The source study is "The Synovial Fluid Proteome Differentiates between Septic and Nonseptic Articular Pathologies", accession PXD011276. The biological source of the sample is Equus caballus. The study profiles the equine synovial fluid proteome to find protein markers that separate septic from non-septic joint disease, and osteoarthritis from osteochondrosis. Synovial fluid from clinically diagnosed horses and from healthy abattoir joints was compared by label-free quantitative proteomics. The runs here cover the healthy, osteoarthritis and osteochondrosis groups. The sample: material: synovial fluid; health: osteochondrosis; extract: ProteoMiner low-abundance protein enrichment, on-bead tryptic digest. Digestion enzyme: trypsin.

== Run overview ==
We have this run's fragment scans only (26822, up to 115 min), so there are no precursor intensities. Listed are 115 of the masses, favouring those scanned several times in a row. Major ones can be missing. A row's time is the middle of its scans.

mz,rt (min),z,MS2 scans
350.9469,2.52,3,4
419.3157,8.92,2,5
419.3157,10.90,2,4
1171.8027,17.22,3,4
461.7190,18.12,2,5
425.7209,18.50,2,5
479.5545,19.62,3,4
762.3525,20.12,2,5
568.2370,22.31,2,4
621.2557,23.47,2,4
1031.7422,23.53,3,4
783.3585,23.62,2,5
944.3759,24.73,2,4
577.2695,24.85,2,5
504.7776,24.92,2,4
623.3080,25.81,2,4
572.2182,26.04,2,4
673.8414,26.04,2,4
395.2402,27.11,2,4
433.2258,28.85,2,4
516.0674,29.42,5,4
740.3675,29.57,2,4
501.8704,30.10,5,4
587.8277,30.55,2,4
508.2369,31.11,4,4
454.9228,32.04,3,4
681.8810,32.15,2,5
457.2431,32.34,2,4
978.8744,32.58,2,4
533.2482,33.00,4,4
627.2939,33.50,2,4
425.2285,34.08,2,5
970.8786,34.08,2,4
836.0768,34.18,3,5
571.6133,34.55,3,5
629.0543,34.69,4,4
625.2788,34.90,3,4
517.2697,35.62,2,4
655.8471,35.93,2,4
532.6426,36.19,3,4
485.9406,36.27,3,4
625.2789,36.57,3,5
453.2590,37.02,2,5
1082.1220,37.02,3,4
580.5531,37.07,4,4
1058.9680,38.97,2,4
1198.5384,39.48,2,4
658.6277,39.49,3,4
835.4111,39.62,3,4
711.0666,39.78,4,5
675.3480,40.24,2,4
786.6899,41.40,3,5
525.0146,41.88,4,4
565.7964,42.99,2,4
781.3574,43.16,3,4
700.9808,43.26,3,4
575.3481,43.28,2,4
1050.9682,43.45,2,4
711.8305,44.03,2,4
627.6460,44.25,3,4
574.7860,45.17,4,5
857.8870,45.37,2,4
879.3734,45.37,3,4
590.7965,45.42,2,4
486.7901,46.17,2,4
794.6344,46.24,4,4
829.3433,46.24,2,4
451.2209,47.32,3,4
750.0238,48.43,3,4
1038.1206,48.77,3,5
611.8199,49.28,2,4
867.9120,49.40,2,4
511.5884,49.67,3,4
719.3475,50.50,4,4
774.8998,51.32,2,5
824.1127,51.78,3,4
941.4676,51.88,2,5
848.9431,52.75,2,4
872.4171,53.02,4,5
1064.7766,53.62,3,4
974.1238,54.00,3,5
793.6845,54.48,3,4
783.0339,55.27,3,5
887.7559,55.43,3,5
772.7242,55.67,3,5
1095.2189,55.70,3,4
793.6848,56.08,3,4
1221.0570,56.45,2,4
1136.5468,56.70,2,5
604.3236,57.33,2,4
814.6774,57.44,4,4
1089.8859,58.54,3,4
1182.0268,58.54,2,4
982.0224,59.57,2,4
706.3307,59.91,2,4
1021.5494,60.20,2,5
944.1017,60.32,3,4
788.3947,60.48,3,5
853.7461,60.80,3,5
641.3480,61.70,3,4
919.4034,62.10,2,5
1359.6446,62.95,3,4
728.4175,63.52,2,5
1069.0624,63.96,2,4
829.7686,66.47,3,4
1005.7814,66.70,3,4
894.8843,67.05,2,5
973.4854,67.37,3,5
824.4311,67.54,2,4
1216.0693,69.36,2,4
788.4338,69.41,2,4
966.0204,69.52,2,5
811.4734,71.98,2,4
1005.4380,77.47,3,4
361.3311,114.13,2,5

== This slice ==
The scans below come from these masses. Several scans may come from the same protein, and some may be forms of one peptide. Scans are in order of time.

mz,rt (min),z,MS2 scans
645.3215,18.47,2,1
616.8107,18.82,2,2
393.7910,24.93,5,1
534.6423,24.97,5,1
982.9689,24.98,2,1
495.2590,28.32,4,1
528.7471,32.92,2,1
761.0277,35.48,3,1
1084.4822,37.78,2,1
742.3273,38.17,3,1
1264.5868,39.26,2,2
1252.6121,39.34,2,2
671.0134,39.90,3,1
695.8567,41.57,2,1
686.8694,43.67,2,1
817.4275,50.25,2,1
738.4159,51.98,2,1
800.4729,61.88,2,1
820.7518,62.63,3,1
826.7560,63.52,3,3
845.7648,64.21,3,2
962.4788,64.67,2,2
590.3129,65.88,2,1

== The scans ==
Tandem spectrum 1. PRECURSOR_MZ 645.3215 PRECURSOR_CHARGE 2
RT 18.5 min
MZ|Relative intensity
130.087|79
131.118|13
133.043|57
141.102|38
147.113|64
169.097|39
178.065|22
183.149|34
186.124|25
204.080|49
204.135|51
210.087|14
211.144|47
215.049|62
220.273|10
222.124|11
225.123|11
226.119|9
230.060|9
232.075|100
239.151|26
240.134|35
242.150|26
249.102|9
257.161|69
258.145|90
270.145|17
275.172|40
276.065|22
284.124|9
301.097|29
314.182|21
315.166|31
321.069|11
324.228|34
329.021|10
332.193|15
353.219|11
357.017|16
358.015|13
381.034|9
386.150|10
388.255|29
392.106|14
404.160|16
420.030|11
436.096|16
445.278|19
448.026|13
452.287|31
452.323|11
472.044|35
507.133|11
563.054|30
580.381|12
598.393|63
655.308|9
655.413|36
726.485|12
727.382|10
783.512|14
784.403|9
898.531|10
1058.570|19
Sequence: AC[Carbamidomethyl]C[Carbamidomethyl]DK[Carbamidomethyl]PLLQK
P(correct): 0.70
Fragment annotation:
m/z 130.087: y(1)-NH3
m/z 133.043: C(cam) immonium
m/z 147.113: y(1)
m/z 204.080: a(2)
m/z 232.075: b(2)
m/z 257.161: y(2)-H2O
m/z 258.145: y(2)-NH3
m/z 275.172: y(2)
m/z 324.228: int PLL
m/z 386.150: b(6)-H2O 2+
m/z 388.255: y(3)
m/z 392.106: b(3)
m/z 436.096: int C[Carbamidomethyl]C[Carbamidomethyl]D
m/z 452.287: int PLLQ
m/z 507.133: b(4)
m/z 598.393: y(5)
m/z 783.512: y(6)
m/z 898.531: y(7)
m/z 1058.570: y(8)

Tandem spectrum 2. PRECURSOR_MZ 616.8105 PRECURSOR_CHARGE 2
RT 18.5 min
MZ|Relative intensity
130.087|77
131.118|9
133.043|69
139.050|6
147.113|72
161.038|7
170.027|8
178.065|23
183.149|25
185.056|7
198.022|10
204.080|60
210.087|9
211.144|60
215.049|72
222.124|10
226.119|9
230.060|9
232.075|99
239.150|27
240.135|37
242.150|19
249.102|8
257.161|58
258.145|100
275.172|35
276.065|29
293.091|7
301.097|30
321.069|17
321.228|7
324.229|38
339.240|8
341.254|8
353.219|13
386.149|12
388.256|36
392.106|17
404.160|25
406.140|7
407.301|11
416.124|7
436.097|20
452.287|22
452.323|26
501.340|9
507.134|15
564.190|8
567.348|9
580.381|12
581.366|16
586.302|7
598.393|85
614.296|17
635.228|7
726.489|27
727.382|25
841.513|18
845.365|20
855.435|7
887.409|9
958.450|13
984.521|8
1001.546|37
Sequence: AC[Carbamidomethyl]C[Carbamidomethyl]DKPLLQK
P(correct): 0.99
Fragment annotation:
m/z 130.087: y(1)-NH3
m/z 133.043: C(cam) immonium
m/z 147.113: y(1)
m/z 183.149: int PL-CO
m/z 204.080: a(2)
m/z 211.144: int PL
m/z 232.075: b(2)
m/z 242.150: int LQ
m/z 257.161: y(2)-H2O
m/z 258.145: y(2)-NH3
m/z 275.172: y(2)
m/z 276.065: int C[Carbamidomethyl]D
m/z 321.069: int C[Carbamidomethyl]C[Carbamidomethyl]
m/z 324.229: int PLL
m/z 339.240: int KPL
m/z 388.256: y(3)
m/z 392.106: b(3)
m/z 404.160: int C[Carbamidomethyl]DK
m/z 436.097: int C[Carbamidomethyl]C[Carbamidomethyl]D
m/z 452.287: int PLLQ
m/z 452.323: int KPLL
m/z 501.340: y(4)
m/z 507.134: b(4)
m/z 564.190: int C[Carbamidomethyl]C[Carbamidomethyl]DK
m/z 581.366: y(5)-NH3
m/z 598.393: y(5)
m/z 635.228: b(5)
m/z 726.489: y(6)
m/z 841.513: y(7)
m/z 845.365: b(7)
m/z 958.450: b(8)
m/z 984.521: y(8)-NH3
m/z 1001.546: y(8)

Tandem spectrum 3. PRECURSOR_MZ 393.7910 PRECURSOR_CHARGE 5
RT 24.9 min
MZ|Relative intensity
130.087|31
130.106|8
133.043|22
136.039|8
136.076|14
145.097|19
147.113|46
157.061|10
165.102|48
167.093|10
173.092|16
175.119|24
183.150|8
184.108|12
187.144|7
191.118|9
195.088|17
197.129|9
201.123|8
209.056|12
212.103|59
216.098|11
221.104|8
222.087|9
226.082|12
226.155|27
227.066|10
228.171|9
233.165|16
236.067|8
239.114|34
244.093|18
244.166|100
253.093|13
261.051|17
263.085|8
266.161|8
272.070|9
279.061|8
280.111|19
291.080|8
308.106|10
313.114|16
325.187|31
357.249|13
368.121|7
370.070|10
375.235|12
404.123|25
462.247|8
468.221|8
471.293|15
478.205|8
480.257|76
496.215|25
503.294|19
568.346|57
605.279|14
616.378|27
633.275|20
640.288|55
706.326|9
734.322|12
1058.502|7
Sequence: NEC[Carbamidomethyl]FLTHKDDHPNLPK
P(correct): 0.90
Fragment annotation:
m/z 130.087: y(1)-NH3
m/z 133.043: C(cam) immonium
m/z 147.113: y(1)
m/z 216.098: a(2)
m/z 226.082: b(2)-H2O
m/z 226.155: y(2)-H2O
m/z 227.066: b(2)-NH3
m/z 244.093: b(2)
m/z 244.166: y(2)
m/z 325.187: int PNL
m/z 357.249: y(3)
m/z 368.121: int DDH
m/z 404.123: b(3)
m/z 462.247: int HPNL
m/z 471.293: y(4)
m/z 496.215: int HKDD
m/z 568.346: y(5)

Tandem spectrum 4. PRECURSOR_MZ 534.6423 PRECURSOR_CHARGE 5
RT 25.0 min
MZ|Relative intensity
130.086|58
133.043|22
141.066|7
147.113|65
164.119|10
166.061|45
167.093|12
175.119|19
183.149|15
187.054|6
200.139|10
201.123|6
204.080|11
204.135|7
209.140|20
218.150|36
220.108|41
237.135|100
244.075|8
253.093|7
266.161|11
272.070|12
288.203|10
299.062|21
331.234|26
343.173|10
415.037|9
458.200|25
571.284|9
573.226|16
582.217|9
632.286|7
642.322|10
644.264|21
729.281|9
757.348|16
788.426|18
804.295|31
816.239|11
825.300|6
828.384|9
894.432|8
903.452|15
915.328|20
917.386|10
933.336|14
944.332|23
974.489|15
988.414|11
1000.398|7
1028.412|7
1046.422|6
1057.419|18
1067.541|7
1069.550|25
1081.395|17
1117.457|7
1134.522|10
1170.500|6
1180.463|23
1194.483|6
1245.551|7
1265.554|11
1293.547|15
Sequence: VHKEC[Carbamidomethyl]C[Carbamidomethyl]H[Carbamidomethyl]GDLLEC[Carbamidomethyl]ADDRADLAK
P(correct): 0.45
Alternative assignments: VHKE[Carbamidomethyl]C[Carbamidomethyl]C[Carbamidomethyl]HGDLLEC[Carbamidomethyl]ADDRADLAK, 0.10; VHK[Carbamidomethyl]EC[Carbamidomethyl]C[Carbamidomethyl]HGDLLEC[Carbamidomethyl]ADDRADLAK, 0.10
Fragment annotation under the best match:
m/z 130.086: y(1)-NH3
m/z 133.043: C(cam) immonium
m/z 147.113: y(1)
m/z 200.139: y(2)-H2O
m/z 201.123: y(2)-NH3
m/z 209.140: a(2)
m/z 218.150: y(2)
m/z 237.135: b(2)
m/z 331.234: y(3)
m/z 343.173: int DRA
m/z 458.200: int ADDR
m/z 582.217: b(9)-NH3 2+
m/z 632.286: y(11) 2+
m/z 788.426: y(7)
m/z 903.452: y(8)
m/z 974.489: y(9)
m/z 1134.522: y(10)
m/z 1180.463: b(9)
m/z 1245.551: y(11)-H2O
m/z 1265.554: a(10)
m/z 1293.547: b(10)

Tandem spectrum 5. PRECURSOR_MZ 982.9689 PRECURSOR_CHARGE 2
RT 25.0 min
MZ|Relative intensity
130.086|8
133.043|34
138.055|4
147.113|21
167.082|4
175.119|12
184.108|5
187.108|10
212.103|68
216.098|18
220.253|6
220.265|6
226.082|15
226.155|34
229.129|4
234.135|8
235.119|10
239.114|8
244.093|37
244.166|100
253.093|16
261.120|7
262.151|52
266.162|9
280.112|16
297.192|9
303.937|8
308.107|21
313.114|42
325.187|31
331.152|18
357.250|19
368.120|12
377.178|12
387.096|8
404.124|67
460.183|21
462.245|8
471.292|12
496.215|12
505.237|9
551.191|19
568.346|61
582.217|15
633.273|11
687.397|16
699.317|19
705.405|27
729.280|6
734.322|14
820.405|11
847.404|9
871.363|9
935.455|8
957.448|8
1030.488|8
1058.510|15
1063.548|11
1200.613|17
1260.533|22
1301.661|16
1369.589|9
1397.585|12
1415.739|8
Same neutral mass as scan 3, in a different charge state and at about the same time. The peaks in common include scan 3's b(2), b(3), y(1), y(2), y(3), y(4) and y(5).
Sequence: NEC[Carbamidomethyl]FLTHKDDHPNLPK
P(correct): 0.99
Fragment annotation:
m/z 130.086: y(1)-NH3
m/z 133.043: C(cam) immonium
m/z 147.113: y(1)
m/z 184.108: int PN-CO
m/z 212.103: int PN
m/z 216.098: a(2)
m/z 226.082: b(2)-H2O
m/z 226.155: y(2)-H2O
m/z 235.119: int HP
m/z 239.114: int TH
m/z 244.093: b(2)
m/z 244.166: y(2)
m/z 253.093: int DH
m/z 266.162: int HK
m/z 280.112: int C[Carbamidomethyl]F-CO
m/z 308.107: int C[Carbamidomethyl]F
m/z 325.187: int PNL
m/z 357.250: y(3)
m/z 368.120: int DDH
m/z 387.096: b(3)-NH3
m/z 404.124: b(3)
m/z 462.245: int HPNL
m/z 471.292: y(4)
m/z 496.215: int HKDD
m/z 551.191: b(4)
m/z 568.346: y(5)
m/z 705.405: y(6)
m/z 935.455: y(8)
m/z 1030.488: b(8)
m/z 1063.548: y(9)
m/z 1200.613: y(10)
m/z 1260.533: b(10)
m/z 1301.661: y(11)
m/z 1369.589: a(11)
m/z 1397.585: b(11)

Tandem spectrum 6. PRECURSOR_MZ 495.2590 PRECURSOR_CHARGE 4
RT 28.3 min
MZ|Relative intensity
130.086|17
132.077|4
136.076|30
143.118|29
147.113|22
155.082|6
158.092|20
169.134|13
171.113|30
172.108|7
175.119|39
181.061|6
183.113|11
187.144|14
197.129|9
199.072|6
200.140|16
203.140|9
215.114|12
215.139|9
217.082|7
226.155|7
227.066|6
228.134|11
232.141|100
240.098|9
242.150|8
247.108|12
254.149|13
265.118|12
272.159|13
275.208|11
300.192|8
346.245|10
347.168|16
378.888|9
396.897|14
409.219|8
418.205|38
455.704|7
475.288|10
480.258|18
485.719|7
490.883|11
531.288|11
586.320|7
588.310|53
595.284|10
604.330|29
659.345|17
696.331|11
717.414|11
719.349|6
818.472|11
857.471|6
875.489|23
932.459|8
Sequence: EDGKVHAVNLQQAGLADGR
P(correct): 0.90
Fragment annotation:
m/z 158.092: y(1)-NH3
m/z 175.119: y(1)
m/z 215.114: y(2)-NH3
m/z 217.082: a(2)
m/z 227.066: b(2)-H2O
m/z 232.141: y(2)
m/z 242.150: int AGL
m/z 347.168: y(3)
m/z 418.205: y(4)
m/z 531.288: y(5)
m/z 588.310: y(6)
m/z 659.345: y(7)
m/z 719.349: b(7)-H2O
m/z 932.459: b(9)-H2O

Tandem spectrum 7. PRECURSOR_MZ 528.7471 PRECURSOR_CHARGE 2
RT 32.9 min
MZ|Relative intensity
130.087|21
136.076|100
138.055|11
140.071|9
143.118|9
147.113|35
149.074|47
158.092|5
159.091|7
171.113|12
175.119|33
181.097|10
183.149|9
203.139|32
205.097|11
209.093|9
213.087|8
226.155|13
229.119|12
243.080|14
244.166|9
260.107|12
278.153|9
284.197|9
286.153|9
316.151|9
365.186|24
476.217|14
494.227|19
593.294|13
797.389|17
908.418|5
Sequence: MQGFVESMK
P(correct): 0.99
Fragment annotation:
m/z 130.087: y(1)-NH3
m/z 147.113: y(1)
m/z 243.080: b(2)-NH3
m/z 260.107: b(2)
m/z 278.153: y(2)
m/z 316.151: int VES
m/z 365.186: y(3)
m/z 476.217: y(4)-H2O
m/z 494.227: y(4)
m/z 593.294: y(5)
m/z 797.389: y(7)
m/z 908.418: y(8)-NH3

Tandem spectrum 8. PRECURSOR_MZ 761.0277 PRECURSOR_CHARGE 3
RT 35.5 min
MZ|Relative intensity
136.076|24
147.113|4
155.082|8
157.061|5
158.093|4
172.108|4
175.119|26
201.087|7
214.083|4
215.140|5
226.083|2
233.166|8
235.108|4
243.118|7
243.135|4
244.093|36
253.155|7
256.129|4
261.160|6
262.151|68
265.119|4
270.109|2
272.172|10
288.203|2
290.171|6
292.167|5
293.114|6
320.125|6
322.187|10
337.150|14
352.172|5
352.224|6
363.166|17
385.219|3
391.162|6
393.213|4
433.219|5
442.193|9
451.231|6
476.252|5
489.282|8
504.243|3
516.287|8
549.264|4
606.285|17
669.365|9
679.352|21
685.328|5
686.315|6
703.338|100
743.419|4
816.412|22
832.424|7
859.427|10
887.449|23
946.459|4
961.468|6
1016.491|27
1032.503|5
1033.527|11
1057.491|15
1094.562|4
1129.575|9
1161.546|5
Sequence: KYTYIYEAESSSGVPGTADSR
P(correct): 0.99
Fragment annotation:
m/z 136.076: Y immonium
m/z 155.082: int PG
m/z 158.093: y(1)-NH3
m/z 175.119: y(1)
m/z 201.087: int EA
m/z 256.129: int PGT
m/z 262.151: y(2)
m/z 265.119: int YT
m/z 292.167: b(2)
m/z 293.114: int YE
m/z 352.172: y(7) 2+
m/z 393.213: b(3)
m/z 442.193: int PGTAD
m/z 549.264: y(5)
m/z 606.285: y(6)
m/z 669.365: b(5)
m/z 685.328: y(7)-H2O
m/z 686.315: y(7)-NH3
m/z 703.338: y(7)
m/z 832.424: b(6)
m/z 859.427: y(9)
m/z 946.459: y(10)
m/z 961.468: b(7)
m/z 1032.503: b(8)
m/z 1161.546: b(9)
Looks chimeric with: AGDFLEAHYNNLR, 2+, precursor 760.37. Ions: b(3) 244.093, y(2) 288.203, b(4) 391.162, b(5) 504.243, y(4) 516.287, y(5) 679.352, y(6) 816.412, y(7) 887.449, y(8) 1016.491, y(9) 1129.575

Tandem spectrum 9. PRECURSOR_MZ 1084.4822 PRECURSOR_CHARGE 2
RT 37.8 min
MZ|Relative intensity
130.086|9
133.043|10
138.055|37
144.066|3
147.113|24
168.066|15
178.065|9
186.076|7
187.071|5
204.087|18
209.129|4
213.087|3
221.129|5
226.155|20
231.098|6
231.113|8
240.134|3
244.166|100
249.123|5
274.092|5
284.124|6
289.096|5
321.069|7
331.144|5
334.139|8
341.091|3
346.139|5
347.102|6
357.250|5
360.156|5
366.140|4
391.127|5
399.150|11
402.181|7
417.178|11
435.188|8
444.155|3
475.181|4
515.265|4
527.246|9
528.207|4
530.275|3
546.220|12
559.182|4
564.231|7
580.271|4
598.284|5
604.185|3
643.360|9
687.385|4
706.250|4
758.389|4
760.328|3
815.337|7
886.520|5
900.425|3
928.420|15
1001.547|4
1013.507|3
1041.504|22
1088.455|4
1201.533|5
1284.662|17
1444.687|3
Sequence: ADFTEC[Carbamidomethyl]C[Carbamidomethyl]PADDKAGC[Carbamidomethyl]LIPK
P(correct): 0.99
Fragment annotation:
m/z 130.086: y(1)-NH3
m/z 133.043: C(cam) immonium
m/z 147.113: y(1)
m/z 187.071: b(2)
m/z 226.155: y(2)-H2O
m/z 244.166: y(2)
m/z 284.124: int PAD
m/z 289.096: int AGC[Carbamidomethyl]
m/z 331.144: int GC[Carbamidomethyl]L
m/z 334.139: b(3)
m/z 357.250: y(3)
m/z 391.127: int TEC[Carbamidomethyl]
m/z 399.150: int PADD
m/z 402.181: int AGC[Carbamidomethyl]L
m/z 417.178: b(4)-H2O
m/z 435.188: b(4)
m/z 444.155: int C[Carbamidomethyl]PAD
m/z 527.246: int PADDK
m/z 546.220: b(5)-H2O
m/z 564.231: b(5)
m/z 598.284: int PADDKA
m/z 687.385: y(6)
m/z 706.250: b(6)-H2O
m/z 886.520: y(8)
m/z 1001.547: y(9)
m/z 1284.662: y(12)
m/z 1444.687: y(13)

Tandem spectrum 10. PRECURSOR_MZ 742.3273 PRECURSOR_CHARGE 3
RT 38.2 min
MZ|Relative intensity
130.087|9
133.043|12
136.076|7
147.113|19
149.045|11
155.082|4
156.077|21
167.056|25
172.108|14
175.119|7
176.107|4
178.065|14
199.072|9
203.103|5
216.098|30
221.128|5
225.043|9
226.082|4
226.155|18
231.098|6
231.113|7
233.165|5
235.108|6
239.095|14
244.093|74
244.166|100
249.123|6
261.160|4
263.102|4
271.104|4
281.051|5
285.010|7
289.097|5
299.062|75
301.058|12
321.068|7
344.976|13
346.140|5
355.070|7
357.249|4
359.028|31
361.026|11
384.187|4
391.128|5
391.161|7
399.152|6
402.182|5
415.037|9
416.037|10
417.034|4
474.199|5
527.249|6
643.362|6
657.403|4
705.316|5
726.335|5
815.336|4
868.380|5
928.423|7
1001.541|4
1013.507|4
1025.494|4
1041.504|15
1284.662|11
Sequence: [Carbamidomethyl]-ADFTEC[Carbamidomethyl]C[Carbamidomethyl]PADDKAGC[Carbamidomethyl]LIPK
P(correct): 0.40
Fragment annotation:
m/z 130.087: y(1)-NH3
m/z 133.043: C(cam) immonium
m/z 147.113: y(1)
m/z 216.098: a(2)
m/z 226.082: b(2)-H2O
m/z 226.155: y(2)-H2O
m/z 244.093: b(2)
m/z 244.166: y(2)
m/z 289.097: int AGC[Carbamidomethyl]
m/z 357.249: y(3)
m/z 391.128: int TEC[Carbamidomethyl]
m/z 391.161: b(3)
m/z 399.152: int PADD
m/z 402.182: int AGC[Carbamidomethyl]L
m/z 474.199: b(4)-H2O
m/z 527.249: int PADDK
m/z 1001.541: y(9)
m/z 1284.662: y(12)

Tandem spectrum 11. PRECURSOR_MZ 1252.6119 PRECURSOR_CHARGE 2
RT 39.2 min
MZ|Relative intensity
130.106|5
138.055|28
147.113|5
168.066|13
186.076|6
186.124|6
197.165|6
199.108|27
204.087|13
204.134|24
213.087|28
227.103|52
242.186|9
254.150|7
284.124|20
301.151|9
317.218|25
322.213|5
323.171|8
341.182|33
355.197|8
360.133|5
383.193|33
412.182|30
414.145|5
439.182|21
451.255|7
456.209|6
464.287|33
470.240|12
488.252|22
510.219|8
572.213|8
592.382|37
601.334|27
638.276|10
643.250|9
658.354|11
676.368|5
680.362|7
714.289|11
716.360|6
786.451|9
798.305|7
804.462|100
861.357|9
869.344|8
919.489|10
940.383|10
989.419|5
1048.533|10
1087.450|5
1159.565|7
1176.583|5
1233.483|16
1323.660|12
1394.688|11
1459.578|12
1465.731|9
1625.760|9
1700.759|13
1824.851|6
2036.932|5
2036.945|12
Sequence: LKPEPDAQC[Carbamidomethyl]AAFQEDPDKFLGK
P(correct): 0.99
Fragment annotation:
m/z 147.113: y(1)
m/z 186.124: y(2)-H2O
m/z 204.134: y(2)
m/z 242.186: b(2)
m/z 284.124: int PDA
m/z 317.218: y(3)
m/z 322.213: b(3)-NH3
m/z 341.182: int PDK
m/z 355.197: int KPE
m/z 360.133: int AQC[Carbamidomethyl]
m/z 412.182: int PDAQ
m/z 439.182: int PEPD
m/z 451.255: b(4)-NH3
m/z 456.209: int DPDK
m/z 464.287: y(4)
m/z 488.252: int PDKF
m/z 510.219: int PEPDA
m/z 572.213: int PDAQC[Carbamidomethyl]
m/z 592.382: y(5)
m/z 601.334: int PDKFL
m/z 638.276: int PEPDAQ
m/z 643.250: int PDAQC[Carbamidomethyl]A
m/z 658.354: int PDKFLG
m/z 680.362: b(6)
m/z 786.451: y(7)-H2O
m/z 804.462: y(7)
m/z 919.489: y(8)
m/z 1048.533: y(9)
m/z 1159.565: y(10)-NH3
m/z 1176.583: y(10)
m/z 1323.660: y(11)
m/z 1394.688: y(12)
m/z 1465.731: y(13)
m/z 1625.760: y(14)
m/z 1700.759: b(15)
m/z 1824.851: y(16)
m/z 2036.932: y(18)

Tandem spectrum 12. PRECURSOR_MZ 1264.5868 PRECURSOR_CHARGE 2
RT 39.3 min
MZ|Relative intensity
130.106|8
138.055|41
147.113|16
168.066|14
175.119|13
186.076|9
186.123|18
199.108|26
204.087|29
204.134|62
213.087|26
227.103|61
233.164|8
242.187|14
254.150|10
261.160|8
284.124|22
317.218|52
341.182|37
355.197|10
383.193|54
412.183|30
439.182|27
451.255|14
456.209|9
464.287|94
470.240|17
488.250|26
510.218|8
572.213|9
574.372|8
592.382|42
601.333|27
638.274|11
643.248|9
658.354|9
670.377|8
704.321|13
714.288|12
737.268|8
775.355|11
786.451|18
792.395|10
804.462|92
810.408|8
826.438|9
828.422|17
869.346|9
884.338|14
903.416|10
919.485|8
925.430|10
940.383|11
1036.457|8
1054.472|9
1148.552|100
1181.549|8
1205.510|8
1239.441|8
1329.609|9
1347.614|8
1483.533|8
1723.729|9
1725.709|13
Against scan 11, the neutral mass is about 23.95 Da heavier. Recurring here: that scan's b(2), y(1), y(2), y(3), y(4), y(5), y(7) and y(8). Shifted by that mass: that scan's b(6) to 704.321.
Sequence: LKPEPDAQC[Carbamidomethyl]AAFQEDPDKFLGK plus an aluminium ion in place of three protons (+23.958 Da), site not determined
P(correct): 0.90
Fragment annotation:
m/z 147.113: y(1)
m/z 186.123: y(2)-H2O
m/z 204.134: y(2)
m/z 242.187: b(2)
m/z 317.218: y(3)
m/z 341.182: int PDK
m/z 355.197: int KPE
m/z 451.255: b(4)-NH3
m/z 456.209: int DPDK
m/z 464.287: y(4)
m/z 488.250: int PDKF
m/z 592.382: y(5)
m/z 601.333: int PDKFL
m/z 658.354: int PDKFLG
m/z 704.321: b(6)
m/z 775.355: b(7)
m/z 786.451: y(7)-H2O
m/z 804.462: y(7)
m/z 903.416: b(8)
m/z 919.485: y(8)

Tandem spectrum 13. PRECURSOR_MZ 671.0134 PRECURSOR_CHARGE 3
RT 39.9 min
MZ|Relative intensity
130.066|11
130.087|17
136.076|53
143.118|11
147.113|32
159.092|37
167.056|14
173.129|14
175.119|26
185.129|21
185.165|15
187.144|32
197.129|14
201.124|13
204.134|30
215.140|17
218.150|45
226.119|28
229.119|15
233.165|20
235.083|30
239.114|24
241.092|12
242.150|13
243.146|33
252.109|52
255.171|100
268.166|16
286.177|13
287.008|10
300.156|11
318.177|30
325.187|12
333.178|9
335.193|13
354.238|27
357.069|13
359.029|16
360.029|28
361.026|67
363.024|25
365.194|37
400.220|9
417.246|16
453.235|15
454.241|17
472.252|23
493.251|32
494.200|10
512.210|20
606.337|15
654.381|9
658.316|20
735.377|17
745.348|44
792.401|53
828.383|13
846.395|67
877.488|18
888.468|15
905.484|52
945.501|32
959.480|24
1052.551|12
Sequence: NHLQLEGLFLTSGEHTSK
P(correct): 0.99
Fragment annotation:
m/z 130.087: y(1)-NH3
m/z 147.113: y(1)
m/z 235.083: b(2)-NH3
m/z 252.109: b(2)
m/z 300.156: int LEG
m/z 335.193: y(3)
m/z 365.194: b(3)
m/z 454.241: y(4)-H2O
m/z 472.252: y(4)
m/z 493.251: b(4)
m/z 606.337: b(5)
m/z 658.316: y(6)
m/z 735.377: b(6)
m/z 745.348: y(7)
m/z 792.401: b(7)
m/z 828.383: y(8)-H2O
m/z 846.395: y(8)
m/z 877.488: a(8)
m/z 905.484: b(8)
m/z 959.480: y(9)
m/z 1052.551: b(9)

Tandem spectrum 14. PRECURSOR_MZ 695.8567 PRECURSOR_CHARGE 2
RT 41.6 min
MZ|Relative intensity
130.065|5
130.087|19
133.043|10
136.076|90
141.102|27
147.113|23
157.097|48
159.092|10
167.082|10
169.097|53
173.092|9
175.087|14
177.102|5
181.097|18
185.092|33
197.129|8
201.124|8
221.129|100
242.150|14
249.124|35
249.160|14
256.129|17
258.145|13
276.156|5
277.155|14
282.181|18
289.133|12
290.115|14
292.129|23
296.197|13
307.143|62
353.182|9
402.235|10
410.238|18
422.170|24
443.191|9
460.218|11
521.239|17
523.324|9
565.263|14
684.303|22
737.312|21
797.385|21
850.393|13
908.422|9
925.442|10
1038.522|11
Sequence: PSPALQLYVDC[Carbamidomethyl]K
P(correct): 0.99
Fragment annotation:
m/z 130.087: y(1)-NH3
m/z 133.043: C(cam) immonium
m/z 136.076: Y immonium
m/z 141.102: int PA-CO
m/z 147.113: y(1)
m/z 157.097: a(2)
m/z 167.082: b(2)-H2O
m/z 169.097: int PA
m/z 185.092: b(2)
m/z 242.150: int LQ
m/z 249.160: int LY-CO
m/z 256.129: int SPA
m/z 277.155: int LY
m/z 282.181: int PAL
m/z 289.133: y(2)-H2O
m/z 290.115: y(2)-NH3
m/z 307.143: y(2)
m/z 353.182: b(4)
m/z 410.238: int PALQ
m/z 422.170: y(3)
m/z 521.239: y(4)
m/z 523.324: int PALQL
m/z 684.303: y(5)
m/z 797.385: y(6)
m/z 908.422: y(7)-NH3
m/z 925.442: y(7)
m/z 1038.522: y(8)

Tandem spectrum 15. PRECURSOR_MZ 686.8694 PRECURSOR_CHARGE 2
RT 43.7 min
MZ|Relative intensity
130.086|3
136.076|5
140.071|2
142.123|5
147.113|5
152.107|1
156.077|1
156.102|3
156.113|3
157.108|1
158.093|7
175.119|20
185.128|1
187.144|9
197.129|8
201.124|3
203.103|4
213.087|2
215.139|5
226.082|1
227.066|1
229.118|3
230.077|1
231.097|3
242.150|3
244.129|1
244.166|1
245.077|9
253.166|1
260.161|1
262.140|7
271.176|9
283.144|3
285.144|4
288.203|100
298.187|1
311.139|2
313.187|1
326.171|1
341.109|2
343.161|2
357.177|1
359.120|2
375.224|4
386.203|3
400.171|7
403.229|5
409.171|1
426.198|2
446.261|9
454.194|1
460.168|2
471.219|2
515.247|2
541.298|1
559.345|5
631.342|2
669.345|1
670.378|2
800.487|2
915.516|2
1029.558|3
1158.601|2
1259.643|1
Sequence: ITENDIQIALDK
P(correct): 0.99
Fragment annotation:
m/z 130.086: y(1)-NH3
m/z 147.113: y(1)
m/z 187.144: a(2)
m/z 197.129: b(2)-H2O
m/z 215.139: b(2)
m/z 244.129: y(2)-H2O
m/z 262.140: y(2)
m/z 313.187: int QIA
m/z 326.171: b(3)-H2O
m/z 341.109: int END-H2O
m/z 343.161: int NDI
m/z 357.177: int DIQ
m/z 359.120: int END
m/z 375.224: y(3)
m/z 446.261: y(4)
m/z 460.168: int TEND
m/z 471.219: int NDIQ
m/z 559.345: y(5)
m/z 670.378: y(6)-NH3
m/z 800.487: y(7)
m/z 915.516: y(8)
m/z 1029.558: y(9)
m/z 1158.601: y(10)
m/z 1259.643: y(11)

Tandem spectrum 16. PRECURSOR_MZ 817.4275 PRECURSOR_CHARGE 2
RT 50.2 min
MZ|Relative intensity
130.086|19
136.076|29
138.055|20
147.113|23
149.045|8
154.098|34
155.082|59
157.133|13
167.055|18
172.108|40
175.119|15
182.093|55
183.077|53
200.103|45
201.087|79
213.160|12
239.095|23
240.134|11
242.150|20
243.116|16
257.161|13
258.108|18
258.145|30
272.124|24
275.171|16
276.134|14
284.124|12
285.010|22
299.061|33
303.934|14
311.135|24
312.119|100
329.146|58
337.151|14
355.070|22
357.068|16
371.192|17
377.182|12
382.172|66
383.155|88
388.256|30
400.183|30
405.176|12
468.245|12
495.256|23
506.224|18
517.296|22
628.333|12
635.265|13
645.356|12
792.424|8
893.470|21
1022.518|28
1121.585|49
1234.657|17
Sequence: QAEAIVETFQELQK
P(correct): 0.99
Fragment annotation:
m/z 130.086: y(1)-NH3
m/z 147.113: y(1)
m/z 172.108: a(2)
m/z 182.093: b(2)-H2O
m/z 183.077: b(2)-NH3
m/z 200.103: b(2)
m/z 201.087: int AE
m/z 213.160: int IV
m/z 242.150: int LQ
m/z 257.161: y(2)-H2O
m/z 258.108: int QE
m/z 258.145: y(2)-NH3
m/z 272.124: int AEA
m/z 275.171: y(2)
m/z 276.134: int FQ
m/z 311.135: b(3)-H2O
m/z 312.119: b(3)-NH3
m/z 329.146: b(3)
m/z 371.192: int QEL
m/z 377.182: int TFQ
m/z 382.172: b(4)-H2O
m/z 383.155: b(4)-NH3
m/z 388.256: y(3)
m/z 400.183: b(4)
m/z 405.176: int FQE
m/z 495.256: b(5)-H2O
m/z 506.224: int ETFQ
m/z 517.296: y(4)
m/z 628.333: y(5)-NH3
m/z 645.356: y(5)
m/z 792.424: y(6)
m/z 893.470: y(7)
m/z 1022.518: y(8)
m/z 1121.585: y(9)
m/z 1234.657: y(10)

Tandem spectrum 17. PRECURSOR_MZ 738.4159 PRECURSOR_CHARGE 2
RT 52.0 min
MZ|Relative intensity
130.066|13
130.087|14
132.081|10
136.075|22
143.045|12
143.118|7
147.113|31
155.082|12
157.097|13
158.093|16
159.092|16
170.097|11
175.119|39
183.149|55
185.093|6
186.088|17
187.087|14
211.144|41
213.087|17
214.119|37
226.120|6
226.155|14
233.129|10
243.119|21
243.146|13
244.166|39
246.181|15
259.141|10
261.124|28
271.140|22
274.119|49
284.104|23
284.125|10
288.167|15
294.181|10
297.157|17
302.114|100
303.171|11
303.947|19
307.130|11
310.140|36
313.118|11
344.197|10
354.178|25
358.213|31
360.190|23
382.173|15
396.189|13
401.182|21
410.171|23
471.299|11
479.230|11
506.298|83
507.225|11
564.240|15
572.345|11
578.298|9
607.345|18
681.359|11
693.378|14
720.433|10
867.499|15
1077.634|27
Sequence: GGVGQPLFLTPYVK
P(correct): 0.99
Fragment annotation:
m/z 130.087: y(1)-NH3
m/z 136.075: Y immonium
m/z 147.113: y(1)
m/z 214.119: b(3)
m/z 243.146: a(4)
m/z 246.181: y(2)
m/z 271.140: b(4)
m/z 358.213: int PLF
m/z 360.190: int PYV
m/z 382.173: b(5)-NH3
m/z 471.299: int PLFL
m/z 479.230: b(6)-NH3
m/z 506.298: y(4)
m/z 572.345: int PLFLT
m/z 607.345: y(5)
m/z 720.433: y(6)
m/z 867.499: y(7)
m/z 1077.634: y(9)

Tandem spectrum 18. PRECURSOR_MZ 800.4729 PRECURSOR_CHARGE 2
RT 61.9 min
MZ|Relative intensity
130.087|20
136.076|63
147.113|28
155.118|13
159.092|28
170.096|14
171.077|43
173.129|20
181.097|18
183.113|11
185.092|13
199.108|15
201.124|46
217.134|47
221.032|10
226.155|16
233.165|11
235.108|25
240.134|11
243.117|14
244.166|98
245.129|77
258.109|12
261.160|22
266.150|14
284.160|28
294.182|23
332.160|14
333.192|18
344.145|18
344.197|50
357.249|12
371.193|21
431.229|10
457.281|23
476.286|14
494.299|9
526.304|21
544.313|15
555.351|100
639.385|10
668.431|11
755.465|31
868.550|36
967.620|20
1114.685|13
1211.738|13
Sequence: LSTSPFVLSIPTLPK
P(correct): 0.99
Fragment annotation:
m/z 130.087: y(1)-NH3
m/z 147.113: y(1)
m/z 173.129: a(2)
m/z 181.097: int PT-H2O
m/z 183.113: b(2)-H2O
m/z 185.092: int SP
m/z 199.108: int PT
m/z 201.124: b(2)
m/z 217.134: int PF-CO
m/z 226.155: y(2)-H2O
m/z 244.166: y(2)
m/z 245.129: int PF
m/z 284.160: b(3)-H2O
m/z 332.160: int SPF
m/z 344.197: int PFV
m/z 357.249: y(3)
m/z 371.193: b(4)-H2O
m/z 431.229: int SPFV
m/z 457.281: int PFVL
m/z 544.313: int PFVLS
m/z 555.351: y(5)
m/z 668.431: y(6)
m/z 755.465: y(7)
m/z 868.550: y(8)
m/z 967.620: y(9)
m/z 1114.685: y(10)
m/z 1211.738: y(11)

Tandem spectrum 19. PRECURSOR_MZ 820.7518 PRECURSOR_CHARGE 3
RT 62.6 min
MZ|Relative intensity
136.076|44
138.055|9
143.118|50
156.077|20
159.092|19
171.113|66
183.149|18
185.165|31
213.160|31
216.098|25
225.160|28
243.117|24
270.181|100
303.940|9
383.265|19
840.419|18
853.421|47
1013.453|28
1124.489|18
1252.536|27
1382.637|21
Sequence: GLVLVAFSQYLQQC[Carbamidomethyl]PFED[Dehydrated]HVK
P(correct): 0.20
Alternative assignments: GLVLVAFSQYLQQC[Carbamidomethyl]PFE[Dehydrated]DHVK, 0.15
Fragment annotation under the best match:
m/z 136.076: Y immonium
m/z 143.118: a(2)
m/z 171.113: b(2)
m/z 185.165: int LV-CO
m/z 213.160: int LV
m/z 216.098: int SQ
m/z 270.181: b(3)
m/z 383.265: b(4)
m/z 853.421: y(7)
m/z 1013.453: y(8)
m/z 1124.489: y(9)-NH3
m/z 1252.536: y(10)-NH3

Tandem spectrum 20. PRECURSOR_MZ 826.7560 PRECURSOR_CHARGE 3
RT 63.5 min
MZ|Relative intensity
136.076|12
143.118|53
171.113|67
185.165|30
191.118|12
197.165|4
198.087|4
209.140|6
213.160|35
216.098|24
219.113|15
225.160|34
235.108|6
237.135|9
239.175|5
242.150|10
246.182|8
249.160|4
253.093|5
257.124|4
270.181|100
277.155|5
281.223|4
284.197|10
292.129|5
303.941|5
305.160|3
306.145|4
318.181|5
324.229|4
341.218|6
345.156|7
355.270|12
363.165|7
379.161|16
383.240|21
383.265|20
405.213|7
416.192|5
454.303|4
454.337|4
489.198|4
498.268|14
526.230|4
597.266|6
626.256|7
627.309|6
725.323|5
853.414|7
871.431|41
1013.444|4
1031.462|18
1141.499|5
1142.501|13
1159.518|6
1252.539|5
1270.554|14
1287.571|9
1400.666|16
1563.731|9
Sequence: GLVLVAFSQYLQQC[Carbamidomethyl]PFEDHVK
P(correct): 0.99
Fragment annotation:
m/z 136.076: Y immonium
m/z 143.118: a(2)
m/z 171.113: b(2)
m/z 185.165: int LV-CO
m/z 191.118: int AF-CO
m/z 198.087: int SQ-H2O
m/z 209.140: int HV-CO
m/z 213.160: int LV
m/z 216.098: int SQ
m/z 219.113: int AF
m/z 235.108: int FS
m/z 237.135: int HV
m/z 242.150: int LQ
m/z 246.182: y(2)
m/z 249.160: int YL-CO
m/z 253.093: int DH
m/z 257.124: int QQ
m/z 270.181: b(3)
m/z 277.155: int YL
m/z 284.197: int LVA
m/z 292.129: int QY
m/z 306.145: int AFS
m/z 318.181: int VAF
m/z 345.156: int FSQ-H2O
m/z 355.270: a(4)
m/z 363.165: int FSQ
m/z 379.161: int SQY
m/z 383.240: y(3)
m/z 383.265: b(4)
m/z 405.213: int QYL
m/z 489.198: int PFED
m/z 498.268: y(4)
m/z 526.230: int FSQY
m/z 626.256: int PFEDH
m/z 627.309: y(5)
m/z 725.323: int PFEDHV
m/z 853.414: y(7)-H2O
m/z 871.431: y(7)
m/z 1013.444: y(8)-H2O
m/z 1031.462: y(8)
m/z 1141.499: y(9)-H2O
m/z 1142.501: y(9)-NH3
m/z 1159.518: y(9)
m/z 1270.554: y(10)-NH3
m/z 1287.571: y(10)
m/z 1400.666: y(11)
m/z 1563.731: y(12)

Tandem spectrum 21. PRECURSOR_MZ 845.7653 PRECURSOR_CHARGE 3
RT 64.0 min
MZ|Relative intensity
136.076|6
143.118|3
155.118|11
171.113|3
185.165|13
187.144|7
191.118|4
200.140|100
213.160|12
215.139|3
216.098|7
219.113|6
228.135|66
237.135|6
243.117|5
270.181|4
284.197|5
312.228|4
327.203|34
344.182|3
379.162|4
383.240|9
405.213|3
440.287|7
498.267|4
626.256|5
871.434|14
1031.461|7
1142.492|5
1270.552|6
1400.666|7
Sequence: [Carbamidomethyl]-GLVLVAFSQYLQQC[Carbamidomethyl]PFEDHVK
P(correct): 0.40
Fragment annotation:
m/z 136.076: Y immonium
m/z 143.118: int VA-CO
m/z 171.113: int VA
m/z 185.165: int LV-CO
m/z 191.118: int AF-CO
m/z 200.140: a(2)
m/z 213.160: int LV
m/z 216.098: int SQ
m/z 219.113: int AF
m/z 228.135: b(2)
m/z 237.135: int HV
m/z 284.197: int LVA
m/z 312.228: int VLV
m/z 327.203: b(3)
m/z 379.162: int SQY
m/z 383.240: y(3)
m/z 405.213: int QYL
m/z 440.287: b(4)
m/z 498.267: y(4)
m/z 626.256: int PFEDH
m/z 871.434: y(7)
m/z 1031.461: y(8)
m/z 1142.492: y(9)-NH3
m/z 1270.552: y(10)-NH3
m/z 1400.666: y(11)

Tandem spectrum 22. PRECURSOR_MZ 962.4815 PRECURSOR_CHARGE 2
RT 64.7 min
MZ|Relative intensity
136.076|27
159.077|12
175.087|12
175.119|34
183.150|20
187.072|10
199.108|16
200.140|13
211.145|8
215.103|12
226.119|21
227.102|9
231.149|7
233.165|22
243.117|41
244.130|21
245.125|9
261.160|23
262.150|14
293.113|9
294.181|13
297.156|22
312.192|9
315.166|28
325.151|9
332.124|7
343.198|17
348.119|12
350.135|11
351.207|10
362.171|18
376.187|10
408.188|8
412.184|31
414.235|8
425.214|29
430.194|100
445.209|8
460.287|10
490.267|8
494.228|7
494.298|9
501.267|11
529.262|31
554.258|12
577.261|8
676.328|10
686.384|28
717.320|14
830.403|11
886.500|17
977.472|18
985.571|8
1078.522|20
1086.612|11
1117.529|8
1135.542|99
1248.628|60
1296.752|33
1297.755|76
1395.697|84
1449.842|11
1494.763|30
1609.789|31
Sequence: DAKDVFLGTFLYEYSR
P(correct): 0.99
Fragment annotation:
m/z 136.076: Y immonium
m/z 159.077: a(2)
m/z 175.119: y(1)
m/z 187.072: b(2)
m/z 200.140: int AK
m/z 215.103: int DV
m/z 244.130: int KD
m/z 245.125: y(2)-NH3
m/z 262.150: y(2)
m/z 293.113: int YE
m/z 297.156: b(3)-H2O
m/z 315.166: b(3)
m/z 343.198: int KDV
m/z 362.171: int DVF
m/z 408.188: y(3)-NH3
m/z 412.184: b(4)-H2O
m/z 414.235: int AKDV
m/z 425.214: y(3)
m/z 430.194: b(4)
m/z 490.267: int KDVF
m/z 501.267: a(5)
m/z 529.262: b(5)
m/z 554.258: y(4)
m/z 676.328: b(6)
m/z 717.320: y(5)
m/z 830.403: y(6)
m/z 977.472: y(7)
m/z 1078.522: y(8)
m/z 1117.529: y(9)-H2O
m/z 1135.542: y(9)
m/z 1248.628: y(10)
m/z 1395.697: y(11)
m/z 1494.763: y(12)
m/z 1609.789: y(13)
Looks chimeric with: LFDSYPITVTVPEVVSR, 2+, precursor 961.52. Ions: b(2) 261.160, b(3) 376.187, y(4) 460.287, y(6) 686.384, y(8) 886.500, y(9) 985.571, y(10) 1086.612, y(12) 1296.752

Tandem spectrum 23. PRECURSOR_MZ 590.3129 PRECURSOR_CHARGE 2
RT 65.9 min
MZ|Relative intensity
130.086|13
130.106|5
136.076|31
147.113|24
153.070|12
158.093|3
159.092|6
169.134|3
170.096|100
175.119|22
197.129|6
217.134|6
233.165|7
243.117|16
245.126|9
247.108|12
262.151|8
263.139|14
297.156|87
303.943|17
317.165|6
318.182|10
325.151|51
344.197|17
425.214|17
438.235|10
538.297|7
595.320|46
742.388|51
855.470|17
Sequence: [Gln->pyro-Glu]-QGGVLFGLYSR
P(correct): 0.99
Fragment annotation:
m/z 136.076: Y immonium
m/z 158.093: y(1)-NH3
m/z 175.119: y(1)
m/z 245.126: y(2)-NH3
m/z 262.151: y(2)
m/z 297.156: a(4)
m/z 318.182: int LFG
m/z 325.151: b(4)
m/z 425.214: y(3)
m/z 438.235: b(5)
m/z 538.297: y(4)
m/z 595.320: y(5)
m/z 742.388: y(6)
m/z 855.470: y(7)

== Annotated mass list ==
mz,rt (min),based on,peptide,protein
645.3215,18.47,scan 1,AC[Carbamidomethyl]C[Carbamidomethyl]DK[Carbamidomethyl]PLLQK (uncertain),"ALB, if the peptide is right"
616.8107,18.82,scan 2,AC[Carbamidomethyl]C[Carbamidomethyl]DKPLLQK,ALB
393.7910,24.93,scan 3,NEC[Carbamidomethyl]FLTHKDDHPNLPK,ALB
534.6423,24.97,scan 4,VHKEC[Carbamidomethyl]C[Carbamidomethyl]H[Carbamidomethyl]GDLLEC[Carbamidomethyl]ADDRADLAK (only a guess),"ALB, if the peptide is right"
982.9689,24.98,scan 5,NEC[Carbamidomethyl]FLTHKDDHPNLPK,ALB
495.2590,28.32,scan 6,EDGKVHAVNLQQAGLADGR,THBS3
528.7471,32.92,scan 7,MQGFVESMK,THBS3
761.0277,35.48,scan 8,KYTYIYEAESSSGVPGTADSR,APOB
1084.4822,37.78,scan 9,ADFTEC[Carbamidomethyl]C[Carbamidomethyl]PADDKAGC[Carbamidomethyl]LIPK,a variant or close relative of ALB
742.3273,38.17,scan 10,[Carbamidomethyl]-ADFTEC[Carbamidomethyl]C[Carbamidomethyl]PADDKAGC[Carbamidomethyl]LIPK (only a guess),"a variant or close relative of ALB, if the peptide is right"
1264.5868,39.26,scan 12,"LKPEPDAQC[Carbamidomethyl]AAFQEDPDKFLGK plus an aluminium ion in place of three protons (+23.958 Da), site not determined",ALB
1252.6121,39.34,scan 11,LKPEPDAQC[Carbamidomethyl]AAFQEDPDKFLGK,ALB
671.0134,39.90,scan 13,NHLQLEGLFLTSGEHTSK,APOB
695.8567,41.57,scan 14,PSPALQLYVDC[Carbamidomethyl]K,THBS3
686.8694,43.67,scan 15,ITENDIQIALDK,APOB
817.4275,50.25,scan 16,QAEAIVETFQELQK,APOB
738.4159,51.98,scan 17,GGVGQPLFLTPYVK,CPVL
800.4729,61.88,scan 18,LSTSPFVLSIPTLPK,APOB
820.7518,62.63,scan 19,GLVLVAFSQYLQQC[Carbamidomethyl]PFED[Dehydrated]HVK (only a guess),"ALB, if the peptide is right"
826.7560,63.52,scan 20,GLVLVAFSQYLQQC[Carbamidomethyl]PFEDHVK,ALB
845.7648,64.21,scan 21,[Carbamidomethyl]-GLVLVAFSQYLQQC[Carbamidomethyl]PFEDHVK (only a guess),"ALB, if the peptide is right"
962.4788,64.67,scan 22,DAKDVFLGTFLYEYSR,ALB
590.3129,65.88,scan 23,[Gln->pyro-Glu]-QGGVLFGLYSR,THBS3

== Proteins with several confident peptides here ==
- Scans 2, 3, 5, 9, 11, 12, 20 and 22: 6 peptides of Albumin (ALB, P35747) or of its close relatives. Scans 1, 4, 10, 19 and 21 may belong here too.
- Scans 6, 7, 14 and 23: 4 peptides of Thrombospondin 3 (THBS3, F6S9T1). These scans cover residues 68-78, 103-121, 135-146 and 180-188 of its 930 residues.
- Scans 8, 13, 15, 16 and 18: 5 peptides of Apolipoprotein B (APOB, A0A3Q2HRX3). These scans cover residues 46-66, 316-329, 2145-2156, 3561-3578 and 3766-3780 of its 4562 residues.